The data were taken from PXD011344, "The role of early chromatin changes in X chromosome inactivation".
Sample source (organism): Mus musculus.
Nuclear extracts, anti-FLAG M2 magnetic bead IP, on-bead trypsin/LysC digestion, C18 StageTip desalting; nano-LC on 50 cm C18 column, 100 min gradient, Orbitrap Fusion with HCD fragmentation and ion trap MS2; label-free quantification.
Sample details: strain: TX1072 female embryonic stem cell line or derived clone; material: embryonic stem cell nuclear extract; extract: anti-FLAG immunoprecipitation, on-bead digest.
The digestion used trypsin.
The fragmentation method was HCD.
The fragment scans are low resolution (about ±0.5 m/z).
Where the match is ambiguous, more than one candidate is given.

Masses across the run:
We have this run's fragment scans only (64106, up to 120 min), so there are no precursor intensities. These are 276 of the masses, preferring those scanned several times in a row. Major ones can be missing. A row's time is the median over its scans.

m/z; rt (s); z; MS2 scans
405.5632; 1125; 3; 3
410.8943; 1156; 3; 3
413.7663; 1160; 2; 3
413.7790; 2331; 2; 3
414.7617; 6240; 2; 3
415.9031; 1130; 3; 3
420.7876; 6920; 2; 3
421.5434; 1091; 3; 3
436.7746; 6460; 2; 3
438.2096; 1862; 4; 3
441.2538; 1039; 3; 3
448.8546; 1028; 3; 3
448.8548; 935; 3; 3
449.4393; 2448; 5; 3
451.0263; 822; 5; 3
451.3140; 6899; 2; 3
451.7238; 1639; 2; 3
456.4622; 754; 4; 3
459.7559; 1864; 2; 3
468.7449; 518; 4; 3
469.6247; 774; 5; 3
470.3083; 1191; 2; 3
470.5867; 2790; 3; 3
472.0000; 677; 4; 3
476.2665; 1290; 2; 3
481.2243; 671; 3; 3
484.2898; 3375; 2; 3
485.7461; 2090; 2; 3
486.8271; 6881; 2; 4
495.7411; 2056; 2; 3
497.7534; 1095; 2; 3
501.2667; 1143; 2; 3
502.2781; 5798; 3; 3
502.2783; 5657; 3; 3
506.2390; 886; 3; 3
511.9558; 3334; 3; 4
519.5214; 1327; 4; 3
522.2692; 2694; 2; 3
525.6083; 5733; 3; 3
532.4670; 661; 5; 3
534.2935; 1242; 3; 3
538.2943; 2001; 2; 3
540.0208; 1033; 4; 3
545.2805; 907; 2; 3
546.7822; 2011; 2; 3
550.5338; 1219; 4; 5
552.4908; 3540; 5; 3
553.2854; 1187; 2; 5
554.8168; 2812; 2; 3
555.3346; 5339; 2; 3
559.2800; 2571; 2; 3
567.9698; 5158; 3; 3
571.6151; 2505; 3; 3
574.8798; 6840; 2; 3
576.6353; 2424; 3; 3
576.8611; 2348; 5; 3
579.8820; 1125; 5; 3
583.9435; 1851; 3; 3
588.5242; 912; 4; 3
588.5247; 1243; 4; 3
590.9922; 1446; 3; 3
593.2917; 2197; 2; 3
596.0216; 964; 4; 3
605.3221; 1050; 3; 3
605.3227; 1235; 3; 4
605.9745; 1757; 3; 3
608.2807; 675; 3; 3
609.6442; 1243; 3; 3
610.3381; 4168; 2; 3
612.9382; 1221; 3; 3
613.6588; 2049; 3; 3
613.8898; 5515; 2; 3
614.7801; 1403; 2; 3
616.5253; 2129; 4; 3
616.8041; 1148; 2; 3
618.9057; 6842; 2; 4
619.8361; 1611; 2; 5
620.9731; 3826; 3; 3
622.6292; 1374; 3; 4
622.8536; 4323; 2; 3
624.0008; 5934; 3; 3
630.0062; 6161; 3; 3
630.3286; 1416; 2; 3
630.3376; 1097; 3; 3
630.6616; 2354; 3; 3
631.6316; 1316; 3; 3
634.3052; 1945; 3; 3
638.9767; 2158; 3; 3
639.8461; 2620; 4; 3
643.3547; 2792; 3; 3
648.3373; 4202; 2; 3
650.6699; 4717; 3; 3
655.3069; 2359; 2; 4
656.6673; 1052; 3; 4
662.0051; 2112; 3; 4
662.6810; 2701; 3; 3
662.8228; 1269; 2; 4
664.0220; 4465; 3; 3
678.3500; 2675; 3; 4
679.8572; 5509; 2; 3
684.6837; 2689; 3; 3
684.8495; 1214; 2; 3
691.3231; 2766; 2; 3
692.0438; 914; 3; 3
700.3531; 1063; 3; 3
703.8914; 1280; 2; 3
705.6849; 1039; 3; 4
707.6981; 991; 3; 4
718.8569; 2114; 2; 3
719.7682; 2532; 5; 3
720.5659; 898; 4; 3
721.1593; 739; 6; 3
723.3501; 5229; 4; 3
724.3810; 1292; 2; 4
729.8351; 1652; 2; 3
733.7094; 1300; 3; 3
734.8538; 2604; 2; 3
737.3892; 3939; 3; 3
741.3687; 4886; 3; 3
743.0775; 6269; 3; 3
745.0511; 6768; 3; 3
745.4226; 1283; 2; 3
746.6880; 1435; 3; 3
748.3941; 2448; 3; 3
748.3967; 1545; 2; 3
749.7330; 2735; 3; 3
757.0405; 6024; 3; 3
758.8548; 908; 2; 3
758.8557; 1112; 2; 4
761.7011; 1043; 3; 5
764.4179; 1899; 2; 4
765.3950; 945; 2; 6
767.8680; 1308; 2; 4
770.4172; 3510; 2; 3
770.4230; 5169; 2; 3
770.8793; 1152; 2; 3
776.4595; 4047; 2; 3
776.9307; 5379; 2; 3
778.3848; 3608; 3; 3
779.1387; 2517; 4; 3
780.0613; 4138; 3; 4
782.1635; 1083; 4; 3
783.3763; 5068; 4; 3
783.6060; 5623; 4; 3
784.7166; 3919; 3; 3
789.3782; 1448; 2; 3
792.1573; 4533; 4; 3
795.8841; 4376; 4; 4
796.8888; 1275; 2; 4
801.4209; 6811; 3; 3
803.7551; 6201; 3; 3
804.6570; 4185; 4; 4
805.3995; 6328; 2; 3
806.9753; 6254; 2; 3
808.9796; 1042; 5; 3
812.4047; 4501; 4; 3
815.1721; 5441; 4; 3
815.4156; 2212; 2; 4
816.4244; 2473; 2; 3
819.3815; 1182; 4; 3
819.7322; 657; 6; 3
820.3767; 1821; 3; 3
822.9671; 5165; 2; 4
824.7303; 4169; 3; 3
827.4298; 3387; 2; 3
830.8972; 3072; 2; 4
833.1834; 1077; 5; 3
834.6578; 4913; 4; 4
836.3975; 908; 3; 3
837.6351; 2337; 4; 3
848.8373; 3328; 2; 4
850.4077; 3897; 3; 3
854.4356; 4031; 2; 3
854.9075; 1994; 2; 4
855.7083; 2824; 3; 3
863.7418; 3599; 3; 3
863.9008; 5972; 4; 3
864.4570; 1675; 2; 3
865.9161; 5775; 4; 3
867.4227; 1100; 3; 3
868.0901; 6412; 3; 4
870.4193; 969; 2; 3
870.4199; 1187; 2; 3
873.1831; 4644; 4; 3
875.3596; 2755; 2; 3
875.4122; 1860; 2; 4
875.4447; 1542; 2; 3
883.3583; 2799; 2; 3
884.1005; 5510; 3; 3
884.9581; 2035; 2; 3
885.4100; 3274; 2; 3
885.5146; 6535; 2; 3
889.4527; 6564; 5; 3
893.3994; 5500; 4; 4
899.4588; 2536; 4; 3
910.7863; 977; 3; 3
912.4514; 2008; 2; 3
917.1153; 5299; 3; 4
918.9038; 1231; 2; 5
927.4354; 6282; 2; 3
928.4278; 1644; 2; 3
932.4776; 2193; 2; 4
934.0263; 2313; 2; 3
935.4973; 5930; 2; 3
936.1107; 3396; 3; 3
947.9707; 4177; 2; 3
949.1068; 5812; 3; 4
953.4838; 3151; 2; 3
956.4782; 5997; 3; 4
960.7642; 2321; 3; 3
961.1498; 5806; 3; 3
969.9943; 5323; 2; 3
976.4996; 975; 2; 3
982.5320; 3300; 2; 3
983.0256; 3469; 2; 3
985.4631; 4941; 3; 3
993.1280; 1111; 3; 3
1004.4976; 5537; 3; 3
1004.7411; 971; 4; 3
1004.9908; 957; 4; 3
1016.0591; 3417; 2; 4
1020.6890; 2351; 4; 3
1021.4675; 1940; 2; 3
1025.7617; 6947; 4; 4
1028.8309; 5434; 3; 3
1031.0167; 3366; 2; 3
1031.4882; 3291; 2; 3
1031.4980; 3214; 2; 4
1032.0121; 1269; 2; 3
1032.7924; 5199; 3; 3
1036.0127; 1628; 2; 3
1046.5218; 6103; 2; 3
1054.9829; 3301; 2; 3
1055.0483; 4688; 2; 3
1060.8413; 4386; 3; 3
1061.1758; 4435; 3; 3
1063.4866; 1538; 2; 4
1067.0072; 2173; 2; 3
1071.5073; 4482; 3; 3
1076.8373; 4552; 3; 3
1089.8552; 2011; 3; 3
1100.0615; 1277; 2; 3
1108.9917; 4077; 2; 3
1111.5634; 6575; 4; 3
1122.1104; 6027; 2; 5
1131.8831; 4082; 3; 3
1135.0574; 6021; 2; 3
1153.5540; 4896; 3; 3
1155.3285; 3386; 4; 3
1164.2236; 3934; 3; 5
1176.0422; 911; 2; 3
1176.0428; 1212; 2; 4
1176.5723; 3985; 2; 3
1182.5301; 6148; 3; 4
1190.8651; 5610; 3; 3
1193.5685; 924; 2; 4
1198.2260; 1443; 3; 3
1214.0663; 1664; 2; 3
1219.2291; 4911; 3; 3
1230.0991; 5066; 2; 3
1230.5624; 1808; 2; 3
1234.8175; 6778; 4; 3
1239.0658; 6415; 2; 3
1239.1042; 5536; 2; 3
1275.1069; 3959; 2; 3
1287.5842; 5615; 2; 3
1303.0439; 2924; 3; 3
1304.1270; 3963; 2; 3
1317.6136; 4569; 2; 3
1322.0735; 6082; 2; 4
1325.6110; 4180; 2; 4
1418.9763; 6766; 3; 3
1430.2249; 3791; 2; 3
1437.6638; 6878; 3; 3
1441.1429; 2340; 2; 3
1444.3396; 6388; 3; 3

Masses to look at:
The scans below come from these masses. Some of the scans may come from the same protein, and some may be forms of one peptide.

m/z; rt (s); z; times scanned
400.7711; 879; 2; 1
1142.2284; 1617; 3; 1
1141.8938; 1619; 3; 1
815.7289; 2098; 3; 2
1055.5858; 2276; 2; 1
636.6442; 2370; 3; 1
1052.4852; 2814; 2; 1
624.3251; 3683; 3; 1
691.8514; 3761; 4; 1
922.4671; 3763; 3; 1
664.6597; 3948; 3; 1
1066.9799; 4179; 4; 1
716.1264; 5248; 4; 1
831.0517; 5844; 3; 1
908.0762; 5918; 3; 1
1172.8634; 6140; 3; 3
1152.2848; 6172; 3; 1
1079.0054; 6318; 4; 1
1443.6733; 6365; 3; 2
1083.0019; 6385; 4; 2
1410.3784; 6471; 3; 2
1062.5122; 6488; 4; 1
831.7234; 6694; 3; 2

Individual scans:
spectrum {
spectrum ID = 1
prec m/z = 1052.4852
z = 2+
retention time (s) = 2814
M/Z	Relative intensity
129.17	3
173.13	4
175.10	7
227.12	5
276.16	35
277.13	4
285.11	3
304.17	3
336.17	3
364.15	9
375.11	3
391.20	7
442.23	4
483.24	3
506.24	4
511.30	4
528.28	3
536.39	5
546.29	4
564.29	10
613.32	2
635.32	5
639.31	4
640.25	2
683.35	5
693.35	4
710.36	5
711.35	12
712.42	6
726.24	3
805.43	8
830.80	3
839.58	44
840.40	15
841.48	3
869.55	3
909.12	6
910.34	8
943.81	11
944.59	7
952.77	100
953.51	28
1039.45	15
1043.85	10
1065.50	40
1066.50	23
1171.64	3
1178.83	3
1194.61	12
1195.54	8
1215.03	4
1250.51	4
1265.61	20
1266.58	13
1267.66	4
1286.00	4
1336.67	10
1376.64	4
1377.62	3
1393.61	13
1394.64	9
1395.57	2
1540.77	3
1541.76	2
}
Annotated peaks: 175.10 is y1, 276.16 is y2, 391.20 is y3, 506.24 is y4, 635.32 is y5, 805.43 is y7, 1065.50 is y9, 1194.61 is y10, 1265.61 is y11, 1393.61 is y12, 1540.77 is y13, 839.58 is y14^2+, 952.77 is y16^2+, 564.29 is b5, 711.35 is b6, 910.34 is b8, 1039.45 is b9, 1376.64 is y12-17, 546.29 is b5-18, 693.35 is b6-18, 173.13 is a2, 536.39 is a5, 683.35 is a6, 712.42 is b6 isotope, 1066.50 is y9 isotope, 1195.54 is y10 isotope, 1266.58 is y11 isotope, 1377.62 is y12-17 isotope, 1394.64 is y12 isotope, 1541.76 is y13 isotope
Matches:
1. SLPEHFQAEPYGLEDDTR: very high, 99%

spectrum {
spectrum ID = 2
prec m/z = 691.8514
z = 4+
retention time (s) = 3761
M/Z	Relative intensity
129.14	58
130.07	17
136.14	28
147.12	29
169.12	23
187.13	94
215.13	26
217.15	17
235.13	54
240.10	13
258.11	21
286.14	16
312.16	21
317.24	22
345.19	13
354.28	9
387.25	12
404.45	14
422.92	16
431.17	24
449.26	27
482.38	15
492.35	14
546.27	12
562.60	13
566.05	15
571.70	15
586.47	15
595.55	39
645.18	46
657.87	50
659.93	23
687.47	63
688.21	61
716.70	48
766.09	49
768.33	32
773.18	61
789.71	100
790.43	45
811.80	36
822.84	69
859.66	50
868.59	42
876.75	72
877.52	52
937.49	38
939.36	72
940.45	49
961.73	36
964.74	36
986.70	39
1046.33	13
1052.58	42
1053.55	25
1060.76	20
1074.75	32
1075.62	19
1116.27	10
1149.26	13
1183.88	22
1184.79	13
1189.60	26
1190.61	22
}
Annotated peaks: 147.12 is y1, 317.24 is y3, 345.19 is y6^2+, 939.36 is y8, 1052.58 is y9, 1189.60 is y10, 868.59 is y15^2+, 1060.76 is y19^2+, 876.75 is y24^3+, 235.13 is b2, 449.26 is b4, 546.27 is b5, 645.18 is b6, 387.25 is b7^2+, 422.92 is b8^2+, 586.47 is b12^2+, 571.70 is b16^3+, 964.74 is b18^2+, 129.14 is y1-18, 217.15 is b2-18, 431.17 is b4-18, 773.18 is b7 or y21^3+, 687.47 is precursor-18^4+, 136.14 is imm. Y, 940.45 is y8 isotope, 1053.55 is y9 isotope, 1190.61 is y10 isotope
Matches:
1. HPVDPVKANAAAYLQHLCFENEGIK: very high, 99%

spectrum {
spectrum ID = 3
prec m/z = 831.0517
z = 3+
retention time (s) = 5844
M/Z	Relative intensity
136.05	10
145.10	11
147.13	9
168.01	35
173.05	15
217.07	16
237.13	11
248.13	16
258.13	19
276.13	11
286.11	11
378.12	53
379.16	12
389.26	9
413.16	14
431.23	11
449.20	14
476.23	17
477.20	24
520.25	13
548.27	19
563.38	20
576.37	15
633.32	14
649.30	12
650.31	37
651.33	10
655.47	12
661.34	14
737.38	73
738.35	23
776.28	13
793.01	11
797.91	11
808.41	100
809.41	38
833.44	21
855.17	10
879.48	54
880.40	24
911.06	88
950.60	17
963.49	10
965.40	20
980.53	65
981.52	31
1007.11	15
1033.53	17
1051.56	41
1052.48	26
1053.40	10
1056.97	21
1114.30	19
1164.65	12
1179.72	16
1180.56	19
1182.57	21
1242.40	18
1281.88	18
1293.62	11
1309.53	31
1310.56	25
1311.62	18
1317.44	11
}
Annotated peaks: 147.13 is y1, 276.13 is y2, 389.26 is y3, 476.23 is y4, 563.38 is y5, 650.31 is y6, 737.38 is y7, 808.41 is y8, 879.48 is y9, 980.53 is y10, 1051.56 is y11, 1309.53 is y13, 655.47 is y13^2+, 1007.11 is y19^2+, 1056.97 is y20^2+, 217.07 is b2, 1182.57 is b10, 1293.62 is b11, 965.40 is b18^2+, 258.13 is y2-18, 633.32 is y6-17, 963.49 is y10-17, 1033.53 is y11-18, 797.91 is b14-18^2+, 833.44 is b15-18^2+, 1180.56 is y12-18 or y22-18^2+, 136.05 is imm. Y, 651.33 is y6 isotope, 738.35 is y7 isotope, 809.41 is y8 isotope, 880.40 is y9 isotope, 981.52 is y10 isotope, 1052.48 is y11 isotope, 1310.56 is y13 isotope
Matches:
1. LCYVALDFEQE(-h2o)M(ox)ATAASSSSLEK: low, 40%
2. LCYVALD(-h2o)FEQEM(ox)ATAASSSSLEK: very low, 30%
3. LCYVALDFE(-h2o)QEM(ox)ATAASSSSLEK: very low, 10%
4. anything else: very low, 20%

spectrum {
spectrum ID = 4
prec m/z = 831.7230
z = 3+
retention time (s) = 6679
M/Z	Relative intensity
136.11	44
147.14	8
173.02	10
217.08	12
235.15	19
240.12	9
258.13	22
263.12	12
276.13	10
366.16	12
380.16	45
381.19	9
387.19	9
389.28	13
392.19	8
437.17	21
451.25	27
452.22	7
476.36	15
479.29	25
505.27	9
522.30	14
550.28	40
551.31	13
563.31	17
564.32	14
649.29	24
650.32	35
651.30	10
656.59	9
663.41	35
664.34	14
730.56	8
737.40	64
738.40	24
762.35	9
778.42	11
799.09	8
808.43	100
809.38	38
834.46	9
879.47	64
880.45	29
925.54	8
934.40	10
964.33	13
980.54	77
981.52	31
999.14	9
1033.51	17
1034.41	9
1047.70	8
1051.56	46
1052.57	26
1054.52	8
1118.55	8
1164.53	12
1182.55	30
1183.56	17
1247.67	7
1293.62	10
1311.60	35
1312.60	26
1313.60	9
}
Annotated peaks: 147.14 is y1, 276.13 is y2, 389.28 is y3, 476.36 is y4, 563.31 is y5, 650.32 is y6, 737.40 is y7, 808.43 is y8, 879.47 is y9, 980.54 is y10, 1051.56 is y11, 217.08 is b2, 380.16 is b3, 479.29 is b4, 550.28 is b5, 663.41 is b6, 778.42 is b7, 925.54 is b8, 1054.52 is b9, 258.13 is y2-18, 1033.51 is y11-18, 999.14 is y19-18^2+, 799.09 is b14-18^2+, 834.46 is b15-18^2+, 451.25 is a4, 522.30 is a5, 656.59 is y13^2+ or b11^2+, 1164.53 is b10-18 or y12-18, 1182.55 is y12 or b10, 1293.62 is b11-18 or y13-18, 1311.60 is y13 or b11, 136.11 is imm. Y, 381.19 is b3 isotope, 551.31 is b5 isotope, 651.30 is y6 isotope, 664.34 is b6 isotope, 738.40 is y7 isotope, 809.38 is y8 isotope, 880.45 is y9 isotope, 981.52 is y10 isotope, 1034.41 is y11-18 isotope, 1052.57 is y11 isotope
Matches:
1. LCYVALDFEQEMATAASSSSLEK: very high, 99%

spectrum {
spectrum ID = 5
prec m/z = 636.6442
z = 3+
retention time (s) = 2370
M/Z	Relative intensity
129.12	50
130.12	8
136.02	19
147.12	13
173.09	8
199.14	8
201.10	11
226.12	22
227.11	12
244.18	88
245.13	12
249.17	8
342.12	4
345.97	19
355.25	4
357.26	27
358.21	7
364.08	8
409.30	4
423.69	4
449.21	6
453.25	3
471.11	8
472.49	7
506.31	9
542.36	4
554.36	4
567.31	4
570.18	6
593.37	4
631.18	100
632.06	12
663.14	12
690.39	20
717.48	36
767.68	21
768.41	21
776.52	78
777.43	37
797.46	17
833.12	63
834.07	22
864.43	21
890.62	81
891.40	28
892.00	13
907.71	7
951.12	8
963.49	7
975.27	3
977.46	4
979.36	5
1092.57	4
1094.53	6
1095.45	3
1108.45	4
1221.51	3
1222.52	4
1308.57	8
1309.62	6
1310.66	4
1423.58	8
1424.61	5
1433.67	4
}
Annotated peaks: 147.12 is y1, 357.26 is y3, 797.46 is y13^2+, 890.62 is y15^2+, 690.39 is b6, 345.97 is b6^2+, 423.69 is b7^2+, 554.36 is b9^2+, 1222.52 is b10, 776.52 is b13^2+, 129.12 is y1-18, 567.31 is y5-18, 226.12 is b2-18 or y2-18, 244.18 is y2 or b2, 767.68 is b13-18^2+ or b13-17^2+, 833.12 is y14^2+ or b14^2+, 358.21 is y3 isotope
Matches:
1. KDAEMDRNFDTLDLPK: very high, 99%

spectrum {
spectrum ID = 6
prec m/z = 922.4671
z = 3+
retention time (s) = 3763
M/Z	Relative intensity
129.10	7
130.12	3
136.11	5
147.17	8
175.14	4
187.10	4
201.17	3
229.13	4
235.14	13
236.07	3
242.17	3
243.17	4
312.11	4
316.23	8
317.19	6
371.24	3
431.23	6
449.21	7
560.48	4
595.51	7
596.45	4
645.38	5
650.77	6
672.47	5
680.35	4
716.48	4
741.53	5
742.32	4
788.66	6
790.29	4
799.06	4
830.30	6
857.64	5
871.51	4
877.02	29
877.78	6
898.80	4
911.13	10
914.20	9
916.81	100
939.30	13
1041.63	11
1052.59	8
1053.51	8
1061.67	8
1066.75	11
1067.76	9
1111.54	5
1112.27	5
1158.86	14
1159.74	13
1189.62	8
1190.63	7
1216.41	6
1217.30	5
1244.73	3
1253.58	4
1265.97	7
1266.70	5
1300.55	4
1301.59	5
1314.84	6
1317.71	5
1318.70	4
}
Compared with scan 2, the neutral mass is about 1.00 Da heavier. Recurring here: that scan's b2, b4, b6, y1, y8, y10 and y24^3+.
Annotated peaks: 147.17 is y1, 560.48 is y5, 939.30 is y8, 1189.62 is y10, 716.48 is y12^2+, 1158.86 is y21^2+, 1314.84 is y24^2+, 877.02 is y24^3+, 235.14 is b2, 449.21 is b4, 645.38 is b6, 857.64 is b16^2+, 914.20 is b17^2+, 1253.58 is b23^2+, 129.10 is y1-18, 242.17 is y2-18, 243.17 is y2-17, 316.23 is b3-18, 431.23 is b4-18, 1317.71 is b13-17, 916.81 is precursor-18^3+, 136.11 is imm. Y, 1190.63 is y10 isotope
Matches:
1. HPVDPVKANAAAYLQ(deam)HLCFENEGIK: low, 55%
2. HPVDPVKANAAAYLQHLCFENEGIK via the M+1 peak: very low, 20%
3. HPVDPVKAN(deam)AAAYLQHLCFENEGIK: very low, 10%
4. anything else: very low, 15%

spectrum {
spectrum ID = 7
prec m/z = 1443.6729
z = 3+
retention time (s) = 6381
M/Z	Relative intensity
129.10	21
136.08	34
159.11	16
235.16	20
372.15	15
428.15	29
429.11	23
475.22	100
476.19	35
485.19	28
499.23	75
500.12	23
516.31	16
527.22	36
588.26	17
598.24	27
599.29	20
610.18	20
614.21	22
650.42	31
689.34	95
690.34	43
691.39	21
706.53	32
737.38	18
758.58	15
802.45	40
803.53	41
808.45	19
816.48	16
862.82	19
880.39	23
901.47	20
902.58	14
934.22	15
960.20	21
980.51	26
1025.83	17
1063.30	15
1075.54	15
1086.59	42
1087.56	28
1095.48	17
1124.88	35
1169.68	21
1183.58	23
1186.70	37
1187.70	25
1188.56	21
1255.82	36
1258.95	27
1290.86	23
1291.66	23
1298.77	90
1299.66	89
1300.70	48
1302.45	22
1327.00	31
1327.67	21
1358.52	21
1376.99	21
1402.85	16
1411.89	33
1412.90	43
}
Annotated peaks: 475.22 is y4, 588.26 is y5, 689.34 is y6, 802.45 is y7, 901.47 is y8, 1086.59 is y10, 1298.77 is y12, 1411.89 is y13, 706.53 is y13^2+, 960.20 is y17^2+, 1124.88 is y20^2+, 1290.86 is y24^2+, 1376.99 is y26^2+, 428.15 is b3, 527.22 is b4, 598.24 is b5, 1183.58 is y11-18, 499.23 is a4, 808.45 is b7-18 or y22^3+, 136.08 is imm. Y, 476.19 is y4 isotope, 690.34 is y6 isotope, 902.58 is y8 isotope, 1087.56 is y10 isotope, 1299.66 is y12 isotope
Matches:
1. LC(triox)YVALDFEQEM(ox)ATAASSSSLEKSYELPDGQVITIGNER: low, 40%
2. anything else: low, 60%

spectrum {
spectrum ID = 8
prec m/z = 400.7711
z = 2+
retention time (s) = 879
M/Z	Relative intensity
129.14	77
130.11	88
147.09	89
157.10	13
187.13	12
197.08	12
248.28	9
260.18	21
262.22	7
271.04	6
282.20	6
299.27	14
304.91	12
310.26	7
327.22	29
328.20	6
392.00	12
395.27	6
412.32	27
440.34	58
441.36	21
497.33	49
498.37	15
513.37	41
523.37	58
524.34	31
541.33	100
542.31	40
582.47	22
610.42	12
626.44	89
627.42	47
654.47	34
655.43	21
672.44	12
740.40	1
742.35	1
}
Annotated peaks: 147.09 is y1, 260.18 is y2, 327.22 is b3, 440.34 is b4, 541.33 is b5, 654.47 is b6, 130.11 is y1-17, 197.08 is b2-17, 310.26 is b3-17, 523.37 is b5-18, 262.22 is b5-18^2+, 129.14 is a1, 299.27 is a3, 412.32 is a4, 392.00 is precursor-18^2+, 441.36 is b4 isotope, 542.31 is b5 isotope
Matches:
1. RGILTLK: moderate, 75%
2. anything else: very low, 25%

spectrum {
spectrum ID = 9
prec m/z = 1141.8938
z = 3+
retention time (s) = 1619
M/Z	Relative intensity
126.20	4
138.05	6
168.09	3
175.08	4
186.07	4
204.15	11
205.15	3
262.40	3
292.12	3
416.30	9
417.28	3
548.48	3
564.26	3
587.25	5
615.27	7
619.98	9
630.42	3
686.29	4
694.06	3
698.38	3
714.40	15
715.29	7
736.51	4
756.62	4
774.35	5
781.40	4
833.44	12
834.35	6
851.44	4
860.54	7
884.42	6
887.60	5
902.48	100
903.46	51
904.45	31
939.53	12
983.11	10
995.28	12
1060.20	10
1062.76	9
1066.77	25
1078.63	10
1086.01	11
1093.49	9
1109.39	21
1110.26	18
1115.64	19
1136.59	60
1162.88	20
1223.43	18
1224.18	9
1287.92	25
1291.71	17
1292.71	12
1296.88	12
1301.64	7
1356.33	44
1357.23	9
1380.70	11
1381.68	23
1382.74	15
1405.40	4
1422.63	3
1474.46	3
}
Annotated peaks: 175.08 is y1, 736.51 is y7, 833.44 is y8, 1109.39 is y21^2+, 1223.43 is y23^2+, 1405.40 is y26^2+, 983.11 is y27^3+, 615.27 is b5, 714.40 is b6, 851.44 is b7, 774.35 is b14^2+, 1062.76 is b18^2+, 1162.88 is b20^2+, 587.25 is a5, 686.29 is a6, 715.29 is b6 isotope
Matches:
1. NLSYHVHKEVPGADRYQEAEPGIPGSTTSQR: high, 90%

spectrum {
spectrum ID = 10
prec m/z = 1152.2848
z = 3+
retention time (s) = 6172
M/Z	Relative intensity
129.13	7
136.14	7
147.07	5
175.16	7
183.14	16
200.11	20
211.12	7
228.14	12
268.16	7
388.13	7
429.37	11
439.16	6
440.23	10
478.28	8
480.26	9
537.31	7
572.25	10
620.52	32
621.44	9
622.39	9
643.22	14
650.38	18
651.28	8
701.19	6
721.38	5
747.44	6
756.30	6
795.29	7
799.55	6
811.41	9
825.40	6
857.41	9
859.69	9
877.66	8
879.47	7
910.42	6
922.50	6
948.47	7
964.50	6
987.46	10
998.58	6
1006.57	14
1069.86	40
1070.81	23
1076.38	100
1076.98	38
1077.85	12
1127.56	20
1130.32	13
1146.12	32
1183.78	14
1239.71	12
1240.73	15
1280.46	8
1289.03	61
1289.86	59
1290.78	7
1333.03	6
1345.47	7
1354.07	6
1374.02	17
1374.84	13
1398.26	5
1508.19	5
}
Annotated peaks: 175.16 is y1, 857.41 is y6, 429.37 is y6^2+, 1239.71 is y10, 620.52 is y10^2+, 643.22 is y17^3+, 1069.86 is y20^2+, 1183.78 is y22^2+, 1289.03 is y24^2+, 1345.47 is y25^2+, 1374.02 is y26^2+, 1508.19 is y29^2+, 1076.38 is y31^3+, 228.14 is b2, 877.66 is b9, 211.12 is b2-17, 478.28 is b5-17, 747.44 is b8-17, 200.11 is a2, 136.14 is imm. Y
Matches:
1. QVPLGPDGLPLLDGGPPLGSFADGPLDRHYLLR via the M+2 peak: high, 90%

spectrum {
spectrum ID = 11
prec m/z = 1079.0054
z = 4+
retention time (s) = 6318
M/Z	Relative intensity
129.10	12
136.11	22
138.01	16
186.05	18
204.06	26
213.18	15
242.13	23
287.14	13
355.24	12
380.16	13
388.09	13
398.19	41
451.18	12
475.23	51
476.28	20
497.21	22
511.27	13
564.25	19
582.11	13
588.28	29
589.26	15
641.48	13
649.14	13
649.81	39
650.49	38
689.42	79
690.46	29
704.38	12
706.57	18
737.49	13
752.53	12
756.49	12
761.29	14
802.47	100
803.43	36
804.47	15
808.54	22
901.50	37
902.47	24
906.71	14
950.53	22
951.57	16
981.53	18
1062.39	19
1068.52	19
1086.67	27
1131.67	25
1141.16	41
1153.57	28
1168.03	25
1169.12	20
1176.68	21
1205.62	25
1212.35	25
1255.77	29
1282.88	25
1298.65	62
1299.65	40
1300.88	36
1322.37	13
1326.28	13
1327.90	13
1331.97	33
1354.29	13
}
Annotated peaks: 475.23 is y4, 588.28 is y5, 689.42 is y6, 802.47 is y7, 901.50 is y8, 1086.67 is y10, 1298.65 is y12, 649.81 is y12^2+, 706.57 is y13^2+, 1168.03 is y21^2+, 1326.28 is y25^2+, 511.27 is b4, 287.14 is y2-17, 564.25 is b5-18, 136.11 is imm. Y, 476.28 is y4 isotope, 690.46 is y6 isotope, 803.43 is y7 isotope, 902.47 is y8 isotope, 1299.65 is y12 isotope
Matches:
1. LC(diox)YVALDFEQEM(ox)ATAASSSSLEKSYELPDGQVITIGNER: very low, 30%
2. anything else: moderate, 70%

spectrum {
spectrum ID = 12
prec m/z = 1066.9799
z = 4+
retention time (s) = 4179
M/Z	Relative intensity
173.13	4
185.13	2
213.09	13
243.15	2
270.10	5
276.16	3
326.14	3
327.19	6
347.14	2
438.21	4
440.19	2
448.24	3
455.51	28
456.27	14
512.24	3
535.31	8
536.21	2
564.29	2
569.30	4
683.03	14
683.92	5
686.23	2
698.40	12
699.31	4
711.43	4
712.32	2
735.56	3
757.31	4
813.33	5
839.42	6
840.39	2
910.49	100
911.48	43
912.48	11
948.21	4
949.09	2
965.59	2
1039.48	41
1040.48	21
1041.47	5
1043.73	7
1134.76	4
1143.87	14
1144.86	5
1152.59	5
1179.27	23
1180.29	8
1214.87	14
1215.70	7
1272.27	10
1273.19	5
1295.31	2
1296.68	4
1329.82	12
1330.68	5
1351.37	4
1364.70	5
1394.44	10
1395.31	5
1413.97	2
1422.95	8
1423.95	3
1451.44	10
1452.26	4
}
Annotated peaks: 276.16 is y2, 347.14 is y3, 448.24 is y4, 535.31 is y5, 698.40 is y6, 813.33 is y7, 1152.59 is y10, 1364.70 is y12, 683.03 is y12^2+, 564.29 is b5, 839.42 is b7, 735.56 is b13^2+, 965.59 is b17^2+, 1143.87 is b20^2+, 1179.27 is b21^2+, 1214.87 is b22^2+, 1272.27 is b23^2+, 1329.82 is b24^2+, 1394.44 is b25^2+, 1451.44 is b27^2+, 173.13 is a2, 270.10 is a3, 455.51 is b8^2+ or y8^2+, 910.49 is y8 or b8, 1039.48 is y9 or b9, 536.21 is y5 isotope, 699.31 is y6 isotope, 840.39 is b7 isotope
Matches:
1. SLPEHFQAEPYGLEDDTRSLAADDEGGPDLEPDYSTATR: very high, 98%

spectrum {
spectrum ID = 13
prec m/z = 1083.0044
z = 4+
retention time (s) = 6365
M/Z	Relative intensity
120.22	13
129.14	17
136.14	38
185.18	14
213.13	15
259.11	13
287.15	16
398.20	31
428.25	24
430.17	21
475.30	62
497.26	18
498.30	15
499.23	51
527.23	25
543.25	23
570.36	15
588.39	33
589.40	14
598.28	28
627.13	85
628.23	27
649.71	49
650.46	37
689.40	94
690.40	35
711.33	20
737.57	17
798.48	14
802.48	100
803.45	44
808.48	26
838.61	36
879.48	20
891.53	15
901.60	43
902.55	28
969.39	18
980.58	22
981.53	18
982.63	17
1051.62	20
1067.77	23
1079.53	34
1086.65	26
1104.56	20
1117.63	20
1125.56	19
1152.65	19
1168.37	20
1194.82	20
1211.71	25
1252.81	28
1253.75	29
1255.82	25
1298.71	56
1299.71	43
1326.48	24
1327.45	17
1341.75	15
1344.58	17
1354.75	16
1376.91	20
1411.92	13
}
Annotated peaks: 475.30 is y4, 588.39 is y5, 689.40 is y6, 802.48 is y7, 901.60 is y8, 1086.65 is y10, 1298.71 is y12, 1411.92 is y13, 1168.37 is y21^2+, 1211.71 is y22^2+, 1326.48 is y25^2+, 1376.91 is y26^2+, 428.25 is b3, 527.23 is b4, 598.28 is b5, 711.33 is b6, 287.15 is y2-17, 570.36 is y5-18, 499.23 is a4, 808.48 is b7-18 or y22^3+, 120.22 is imm. F, 136.14 is imm. Y, 589.40 is y5 isotope, 690.40 is y6 isotope, 803.45 is y7 isotope, 902.55 is y8 isotope, 1299.71 is y12 isotope
Matches:
1. LC(triox)YVALDFEQEM(ox)ATAASSSSLEKSYELPDGQVITIGNER: low, 40%
2. anything else: low, 60%

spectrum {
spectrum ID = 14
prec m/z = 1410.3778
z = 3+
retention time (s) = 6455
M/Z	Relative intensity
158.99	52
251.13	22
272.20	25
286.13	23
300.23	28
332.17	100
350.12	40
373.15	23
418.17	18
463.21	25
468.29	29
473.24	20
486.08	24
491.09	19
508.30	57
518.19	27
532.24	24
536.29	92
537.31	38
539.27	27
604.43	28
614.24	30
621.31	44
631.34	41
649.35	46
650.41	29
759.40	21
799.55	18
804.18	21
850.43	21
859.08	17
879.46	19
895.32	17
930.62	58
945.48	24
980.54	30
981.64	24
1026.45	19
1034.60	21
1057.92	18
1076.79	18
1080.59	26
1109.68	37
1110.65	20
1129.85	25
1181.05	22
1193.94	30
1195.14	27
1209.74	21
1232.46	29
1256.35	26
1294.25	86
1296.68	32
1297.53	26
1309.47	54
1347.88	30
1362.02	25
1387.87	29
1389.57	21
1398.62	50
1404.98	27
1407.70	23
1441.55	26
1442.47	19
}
Annotated peaks: 539.27 is y4, 980.54 is y9, 491.09 is y9^2+, 1109.68 is y10, 1387.87 is y12, 930.62 is y16^2+, 1209.74 is y20^2+, 1441.55 is y24^2+, 1193.94 is y32^3+, 251.13 is b2, 350.12 is b3, 536.29 is b4, 649.35 is b5, 850.43 is b8, 1076.79 is b10, 1309.47 is b35^3+, 286.13 is y2-17, 332.17 is b3-18, 518.19 is b4-18, 631.34 is b5-18, 945.48 is b9-18, 158.99 is imm. W, 537.31 is b4 isotope, 1110.65 is y10 isotope
Matches:
1. YSVWIGGSILASLSTFQQMWISKQEYDESGPSIVHRK via the M+1 peak: moderate, 75%
2. YSVWIGGSILASLSTFQQMWISKQ(deam)EYDESGPSIVHRK: very low, 5%
3. anything else: very low, 20%

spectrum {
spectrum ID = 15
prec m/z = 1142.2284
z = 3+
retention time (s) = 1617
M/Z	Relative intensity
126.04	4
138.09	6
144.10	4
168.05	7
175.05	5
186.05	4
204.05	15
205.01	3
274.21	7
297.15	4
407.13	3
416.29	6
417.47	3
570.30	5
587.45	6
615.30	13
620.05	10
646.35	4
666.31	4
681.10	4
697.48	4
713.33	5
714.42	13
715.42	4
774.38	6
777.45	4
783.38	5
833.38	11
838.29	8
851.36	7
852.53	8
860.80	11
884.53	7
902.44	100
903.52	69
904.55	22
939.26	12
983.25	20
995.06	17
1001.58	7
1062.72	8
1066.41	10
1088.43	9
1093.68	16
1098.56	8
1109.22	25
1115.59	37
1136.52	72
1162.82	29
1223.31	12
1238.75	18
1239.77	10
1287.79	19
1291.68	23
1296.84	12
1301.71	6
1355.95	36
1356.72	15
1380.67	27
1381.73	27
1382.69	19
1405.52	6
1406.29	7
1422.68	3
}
Annotated peaks: 175.05 is y1, 833.38 is y8, 860.80 is y16^2+, 939.26 is y17^2+, 1109.22 is y21^2+, 1223.31 is y23^2+, 1355.95 is y25^2+, 1405.52 is y26^2+, 983.25 is y27^3+, 1066.41 is y29^3+, 615.30 is b5, 714.42 is b6, 851.36 is b7, 774.38 is b14^2+, 1062.72 is b18^2+, 1162.82 is b20^2+, 697.48 is b6-17
Matches:
1. NLSYHVHKEVPGADRYQEAEPGIPGSTTSQR via the M+1 peak: low, 60%
2. NLSYHVHKEVPGADRYQ(deam)EAEPGIPGSTTSQR: very low, 25%
3. anything else: very low, 15%

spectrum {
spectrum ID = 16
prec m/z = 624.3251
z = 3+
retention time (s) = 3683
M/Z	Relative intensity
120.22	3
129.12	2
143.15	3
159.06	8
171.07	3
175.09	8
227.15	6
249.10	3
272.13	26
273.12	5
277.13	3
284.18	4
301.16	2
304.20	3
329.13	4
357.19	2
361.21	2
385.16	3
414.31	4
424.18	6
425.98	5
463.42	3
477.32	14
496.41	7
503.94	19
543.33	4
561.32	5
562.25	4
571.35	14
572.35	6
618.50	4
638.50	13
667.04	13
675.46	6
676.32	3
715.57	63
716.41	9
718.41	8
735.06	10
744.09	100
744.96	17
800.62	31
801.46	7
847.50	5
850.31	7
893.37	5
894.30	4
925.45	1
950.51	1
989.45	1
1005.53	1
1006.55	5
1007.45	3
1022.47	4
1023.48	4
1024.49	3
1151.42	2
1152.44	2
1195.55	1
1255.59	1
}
Annotated peaks: 175.09 is y1, 1006.55 is y9, 503.94 is y9^2+, 561.32 is y10^2+, 638.50 is y12^2+, 667.04 is y13^2+, 715.57 is y14^2+, 477.32 is y14^3+, 744.09 is y15^2+, 800.62 is y16^2+, 159.06 is b2, 272.13 is b3, 385.16 is b4, 735.06 is y15-18^2+, 675.46 is b8-18, 847.50 is b10-18, 618.50 is precursor-18^3+, 120.22 is imm. F, 676.32 is b8-18 isotope
Matches:
1. TGLLGPGPGDGCFTLPGRR: very high, 99%

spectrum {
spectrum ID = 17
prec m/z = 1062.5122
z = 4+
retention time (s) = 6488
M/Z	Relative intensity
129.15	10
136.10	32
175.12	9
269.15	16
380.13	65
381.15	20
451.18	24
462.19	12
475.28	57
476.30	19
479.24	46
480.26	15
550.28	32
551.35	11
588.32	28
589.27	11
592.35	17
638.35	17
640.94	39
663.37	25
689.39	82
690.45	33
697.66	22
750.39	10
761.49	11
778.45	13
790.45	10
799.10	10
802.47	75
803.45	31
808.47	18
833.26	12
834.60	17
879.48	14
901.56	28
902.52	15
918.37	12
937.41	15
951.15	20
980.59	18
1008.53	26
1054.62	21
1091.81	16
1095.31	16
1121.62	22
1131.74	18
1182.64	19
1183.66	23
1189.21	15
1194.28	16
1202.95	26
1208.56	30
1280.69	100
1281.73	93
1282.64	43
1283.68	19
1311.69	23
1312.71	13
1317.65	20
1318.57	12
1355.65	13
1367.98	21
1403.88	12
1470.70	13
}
Annotated peaks: no assignments
Matches: not identified

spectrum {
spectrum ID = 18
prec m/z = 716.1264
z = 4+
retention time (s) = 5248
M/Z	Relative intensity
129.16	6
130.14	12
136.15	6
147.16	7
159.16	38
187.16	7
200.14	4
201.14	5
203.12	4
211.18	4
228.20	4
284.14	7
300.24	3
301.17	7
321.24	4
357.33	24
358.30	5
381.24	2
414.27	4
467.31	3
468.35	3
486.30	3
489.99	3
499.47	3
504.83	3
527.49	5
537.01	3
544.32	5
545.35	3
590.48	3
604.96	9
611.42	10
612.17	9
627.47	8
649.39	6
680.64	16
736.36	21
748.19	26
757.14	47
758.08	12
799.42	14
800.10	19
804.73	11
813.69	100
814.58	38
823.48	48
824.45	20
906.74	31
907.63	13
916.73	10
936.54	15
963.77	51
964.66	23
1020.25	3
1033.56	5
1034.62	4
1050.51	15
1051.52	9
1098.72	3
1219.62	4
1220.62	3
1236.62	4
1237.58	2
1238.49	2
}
Annotated peaks: 147.16 is y1, 357.33 is y3, 486.30 is y4, 649.39 is y5, 736.36 is y6, 823.48 is y7, 936.54 is y8, 1050.51 is y9, 414.27 is b4, 627.47 is b11^2+, 757.14 is b14^2+, 813.69 is b15^2+, 906.74 is b16^2+, 604.96 is b16^3+, 963.77 is b17^2+, 1020.25 is b18^2+, 680.64 is b18^3+, 129.16 is y1-18, 130.14 is y1-17, 468.35 is y4-18, 1033.56 is y9-17, 1219.62 is y10-17, 748.19 is b14-18^2+, 804.73 is b15-18^2+ or y14^2+, 136.15 is imm. Y, 159.16 is imm. W, 358.30 is y3 isotope, 824.45 is y7 isotope, 1034.62 is y9-17 isotope, 1051.52 is y9 isotope, 1220.62 is y10-17 isotope
Matches:
1. AARDNEVRELVTGTLWNLSSYEPLK: very high, 99%

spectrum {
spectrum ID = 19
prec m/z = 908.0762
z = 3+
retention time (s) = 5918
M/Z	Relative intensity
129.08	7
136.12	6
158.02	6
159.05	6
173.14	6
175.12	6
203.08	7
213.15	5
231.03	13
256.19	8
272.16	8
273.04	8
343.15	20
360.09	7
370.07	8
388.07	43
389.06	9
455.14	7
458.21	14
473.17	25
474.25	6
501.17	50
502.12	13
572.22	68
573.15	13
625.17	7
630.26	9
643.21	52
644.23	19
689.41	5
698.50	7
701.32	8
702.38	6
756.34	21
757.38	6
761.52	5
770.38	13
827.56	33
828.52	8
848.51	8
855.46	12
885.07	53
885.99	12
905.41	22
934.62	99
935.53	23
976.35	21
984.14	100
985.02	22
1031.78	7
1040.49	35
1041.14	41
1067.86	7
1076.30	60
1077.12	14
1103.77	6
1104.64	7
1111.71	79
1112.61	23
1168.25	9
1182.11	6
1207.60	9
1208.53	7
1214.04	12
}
Annotated peaks: 175.12 is y1, 272.16 is y2, 343.15 is y3, 458.21 is y4, 630.26 is y6, 701.32 is y7, 848.51 is y8, 905.41 is y9, 976.35 is y10, 1104.64 is y11, 1207.60 is y12, 698.50 is y14^2+, 770.38 is y16^2+, 827.56 is y17^2+, 885.07 is y18^2+, 934.62 is y19^2+, 984.14 is y20^2+, 1040.49 is y21^2+, 1076.30 is y22^2+, 1111.71 is y23^2+, 1168.25 is y24^2+, 158.02 is b1, 273.04 is b2, 388.07 is b3, 501.17 is b4, 572.22 is b5, 643.21 is b6, 756.34 is b7, 855.46 is b8, 689.41 is y14-18^2+, 370.07 is b3-18, 625.17 is b6-18, 360.09 is a3, 473.17 is a4, 389.06 is b3 isotope, 502.12 is b4 isotope, 644.23 is b6 isotope, 757.38 is b7 isotope, 1208.53 is y12 isotope
Matches:
1. (ac)-DDDIAALVVDNGSGMCKAGFAGDDAPR: very high, 99%

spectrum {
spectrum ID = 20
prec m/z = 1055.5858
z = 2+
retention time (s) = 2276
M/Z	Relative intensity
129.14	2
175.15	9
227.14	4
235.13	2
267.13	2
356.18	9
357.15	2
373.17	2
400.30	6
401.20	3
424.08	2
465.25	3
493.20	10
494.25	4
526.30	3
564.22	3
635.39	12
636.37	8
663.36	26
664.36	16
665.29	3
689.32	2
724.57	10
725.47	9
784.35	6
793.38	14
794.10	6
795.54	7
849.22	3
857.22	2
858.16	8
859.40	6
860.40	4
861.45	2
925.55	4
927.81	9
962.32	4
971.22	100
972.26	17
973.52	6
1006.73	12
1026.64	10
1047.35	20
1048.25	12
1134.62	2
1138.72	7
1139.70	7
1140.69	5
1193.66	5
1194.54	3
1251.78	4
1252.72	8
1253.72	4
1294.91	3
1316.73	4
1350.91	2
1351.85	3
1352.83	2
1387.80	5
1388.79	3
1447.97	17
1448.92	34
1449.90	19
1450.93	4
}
Annotated peaks: 175.15 is y1, 400.30 is y3, 724.57 is y6, 795.54 is y7, 1138.72 is y10, 1251.78 is y11, 1350.91 is y12, 1447.97 is y13, 793.38 is y14^2+, 526.30 is b5, 663.36 is b6, 635.39 is a6
Matches:
1. VAPEEHPVLLTEAPLNPKR: very high, 99%

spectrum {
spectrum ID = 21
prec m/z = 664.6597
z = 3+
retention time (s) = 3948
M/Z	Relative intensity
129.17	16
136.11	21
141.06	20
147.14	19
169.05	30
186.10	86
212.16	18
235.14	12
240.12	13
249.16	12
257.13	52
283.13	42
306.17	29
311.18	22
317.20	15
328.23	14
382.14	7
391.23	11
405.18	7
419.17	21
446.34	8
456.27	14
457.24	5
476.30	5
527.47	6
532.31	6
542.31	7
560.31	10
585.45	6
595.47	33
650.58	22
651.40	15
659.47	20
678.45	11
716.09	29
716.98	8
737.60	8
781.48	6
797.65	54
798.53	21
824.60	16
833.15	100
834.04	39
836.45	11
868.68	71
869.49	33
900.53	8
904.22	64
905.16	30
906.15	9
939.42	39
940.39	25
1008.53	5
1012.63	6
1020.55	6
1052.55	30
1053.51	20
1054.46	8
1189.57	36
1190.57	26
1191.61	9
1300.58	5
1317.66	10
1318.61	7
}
Relative to scan 2, the neutral mass is about 772.42 Da lighter. The peaks in common include scan 2's y1, y3, y8, y9, y10 and y15^2+.
Annotated peaks: 147.14 is y1, 317.20 is y3, 446.34 is y4, 560.31 is y5, 836.45 is y7, 419.17 is y7^2+, 939.42 is y8, 1052.55 is y9, 1189.57 is y10, 595.47 is y10^2+, 1317.66 is y11, 659.47 is y11^2+, 716.09 is y12^2+, 797.65 is y13^2+, 532.31 is y13^3+, 833.15 is y14^2+, 868.68 is y15^2+, 904.22 is y16^2+, 186.10 is b2, 257.13 is b3, 328.23 is b4, 527.47 is b10^2+, 542.31 is y5-18, 1300.58 is y11-17, 169.05 is b2-17, 240.12 is b3-17, 311.18 is b4-17, 382.14 is b5-17, 129.17 is y1-18 or b3^2+, 136.11 is imm. Y, 1190.57 is y10 isotope, 1318.61 is y11 isotope
Matches:
1. ANAAAYLQHLCFENEGIK: very high, 99%

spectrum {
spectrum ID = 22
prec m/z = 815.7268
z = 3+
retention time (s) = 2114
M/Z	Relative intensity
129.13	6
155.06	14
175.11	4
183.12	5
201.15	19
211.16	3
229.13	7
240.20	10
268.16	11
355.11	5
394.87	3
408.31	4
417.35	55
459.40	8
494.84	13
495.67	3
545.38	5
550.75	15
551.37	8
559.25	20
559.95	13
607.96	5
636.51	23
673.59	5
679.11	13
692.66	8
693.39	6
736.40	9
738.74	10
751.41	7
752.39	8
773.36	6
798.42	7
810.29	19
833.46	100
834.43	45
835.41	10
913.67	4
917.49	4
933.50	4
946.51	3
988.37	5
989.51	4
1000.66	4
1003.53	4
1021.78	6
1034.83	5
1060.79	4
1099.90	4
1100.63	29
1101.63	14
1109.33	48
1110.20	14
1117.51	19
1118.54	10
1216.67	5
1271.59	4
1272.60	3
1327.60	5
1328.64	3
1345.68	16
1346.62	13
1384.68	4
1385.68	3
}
Against scan 9, the neutral mass is about 978.50 Da lighter. Shared peaks include scan 9's y1, y7, y8 and y21^2+. Moved by the same mass, divided by the ion's charge: that scan's b20^2+ to 673.59 (b12^2+ here).
Annotated peaks: 175.11 is y1, 736.40 is y7, 833.46 is y8, 417.35 is y8^2+, 946.51 is y9, 1003.53 is y10, 1100.63 is y11, 550.75 is y11^2+, 1060.79 is y20^2+, 1109.33 is y21^2+, 229.13 is b2, 1216.67 is b11, 1345.68 is b12, 673.59 is b12^2+, 211.16 is b2-18, 1327.60 is b12-18, 201.15 is a2, 1117.51 is a10, 834.43 is y8 isotope, 1101.63 is y11 isotope, 1346.62 is b12 isotope
Matches:
1. EVPGADRYQEAEPGIPGSTTSQR: high, 90%

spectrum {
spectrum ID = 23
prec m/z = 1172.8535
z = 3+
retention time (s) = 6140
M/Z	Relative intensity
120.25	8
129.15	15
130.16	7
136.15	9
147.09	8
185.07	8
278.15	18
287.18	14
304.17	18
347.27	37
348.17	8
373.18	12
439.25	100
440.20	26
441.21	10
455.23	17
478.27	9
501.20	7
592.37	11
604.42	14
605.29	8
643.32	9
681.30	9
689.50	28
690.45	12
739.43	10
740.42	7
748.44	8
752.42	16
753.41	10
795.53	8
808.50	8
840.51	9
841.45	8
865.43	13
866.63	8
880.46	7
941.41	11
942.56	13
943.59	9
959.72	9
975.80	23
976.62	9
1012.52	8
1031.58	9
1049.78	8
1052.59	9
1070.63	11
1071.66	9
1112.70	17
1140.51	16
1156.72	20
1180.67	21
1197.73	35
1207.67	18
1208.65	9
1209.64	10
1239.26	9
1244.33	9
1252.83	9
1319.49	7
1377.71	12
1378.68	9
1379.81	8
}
Annotated peaks: 147.09 is y1, 278.15 is y2, 478.27 is y4, 592.37 is y5, 739.43 is y6, 840.51 is y7, 941.41 is y8, 1207.67 is y10, 604.42 is y10^2+, 1377.71 is y12, 689.50 is y12^2+, 304.17 is b2, 752.42 is b12^2+, 129.15 is y1-18, 373.18 is y3-18, 1052.59 is y9-18, 287.18 is b2-17, 1049.78 is b19-98^2+, 975.80 is b16^2+ or b25^3+, 1070.63 is y9 or b18^2+, 1140.51 is precursor-98^3+, 1208.65 is y10 isotope, 1378.68 is y12 isotope
Matches:
1. FRCPEALFQPS(ph)FLGM(ox)ESCGIHETTFNSIMK: moderate, 65%
2. FRCPEALFQPSFLGM(ox)ES(ph)CGIHETTFNSIMK: very low, 15%
3. anything else: very low, 20%

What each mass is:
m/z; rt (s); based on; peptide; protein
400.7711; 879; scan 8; RGILTLK (uncertain); Actb (or a close relative), if the peptide is right
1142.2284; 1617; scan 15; NLSYHVHKEVPGADRYQEAEPGIPGSTTSQR via the M+1 peak (modification uncertain); Arvcf
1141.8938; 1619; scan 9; NLSYHVHKEVPGADRYQEAEPGIPGSTTSQR; Arvcf
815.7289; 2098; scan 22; EVPGADRYQEAEPGIPGSTTSQR; Arvcf
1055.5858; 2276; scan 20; VAPEEHPVLLTEAPLNPKR; a variant or close relative of Actb
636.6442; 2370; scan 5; KDAEMDRNFDTLDLPK; Arvcf
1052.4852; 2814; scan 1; SLPEHFQAEPYGLEDDTR; Arvcf
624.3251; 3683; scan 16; TGLLGPGPGDGCFTLPGRR; Arvcf
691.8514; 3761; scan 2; HPVDPVKANAAAYLQHLCFENEGIK; Arvcf
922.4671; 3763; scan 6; HPVDPVKANAAAYLQ(deam)HLCFENEGIK (modification uncertain); Arvcf
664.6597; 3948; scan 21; ANAAAYLQHLCFENEGIK; Arvcf
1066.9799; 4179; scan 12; SLPEHFQAEPYGLEDDTRSLAADDEGGPDLEPDYSTATR; Arvcf
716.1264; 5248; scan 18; AARDNEVRELVTGTLWNLSSYEPLK; Arvcf
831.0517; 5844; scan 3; LCYVALDFEQE(-h2o)M(ox)ATAASSSSLEK (site uncertain); Actb (or a close relative)
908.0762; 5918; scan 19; (ac)-DDDIAALVVDNGSGMCKAGFAGDDAPR; Actb
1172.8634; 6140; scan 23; FRCPEALFQPS(ph)FLGM(ox)ESCGIHETTFNSIMK (uncertain); Actb (or a close relative), if the peptide is right
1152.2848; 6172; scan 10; QVPLGPDGLPLLDGGPPLGSFADGPLDRHYLLR via the M+2 peak; Arvcf
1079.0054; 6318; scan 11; LC(diox)YVALDFEQEM(ox)ATAASSSSLEKSYELPDGQVITIGNER (only a guess); Actb (or a close relative), if the peptide is right
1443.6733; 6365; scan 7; LC(triox)YVALDFEQEM(ox)ATAASSSSLEKSYELPDGQVITIGNER (only a guess); Actb (or a close relative), if the peptide is right
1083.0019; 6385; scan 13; LC(triox)YVALDFEQEM(ox)ATAASSSSLEKSYELPDGQVITIGNER (only a guess); Actb (or a close relative), if the peptide is right
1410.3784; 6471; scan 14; YSVWIGGSILASLSTFQQMWISKQEYDESGPSIVHRK via the M+1 peak (uncertain); Actb (or a close relative), if the peptide is right
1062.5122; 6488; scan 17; unlabelled; -
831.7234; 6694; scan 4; LCYVALDFEQEMATAASSSSLEK; Actb (or a close relative)

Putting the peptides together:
- Scans 1, 2, 5, 6, 9, 10, 12, 15, 16, 18, 21 and 22: 10 peptides of Splicing regulator ARVCF (Arvcf, P98203). These scans cover residues 139-171, 217-235, 251-289, 371-395, 456-480, 579-609 and 633-648 of its 962 residues.
- Scans 3, 4, 19 and 20: 3 peptides of Actin, cytoplasmic 1 (Actb, P60710) or of its close relatives. Scans 7, 8, 11, 13, 14 and 23 may belong here too.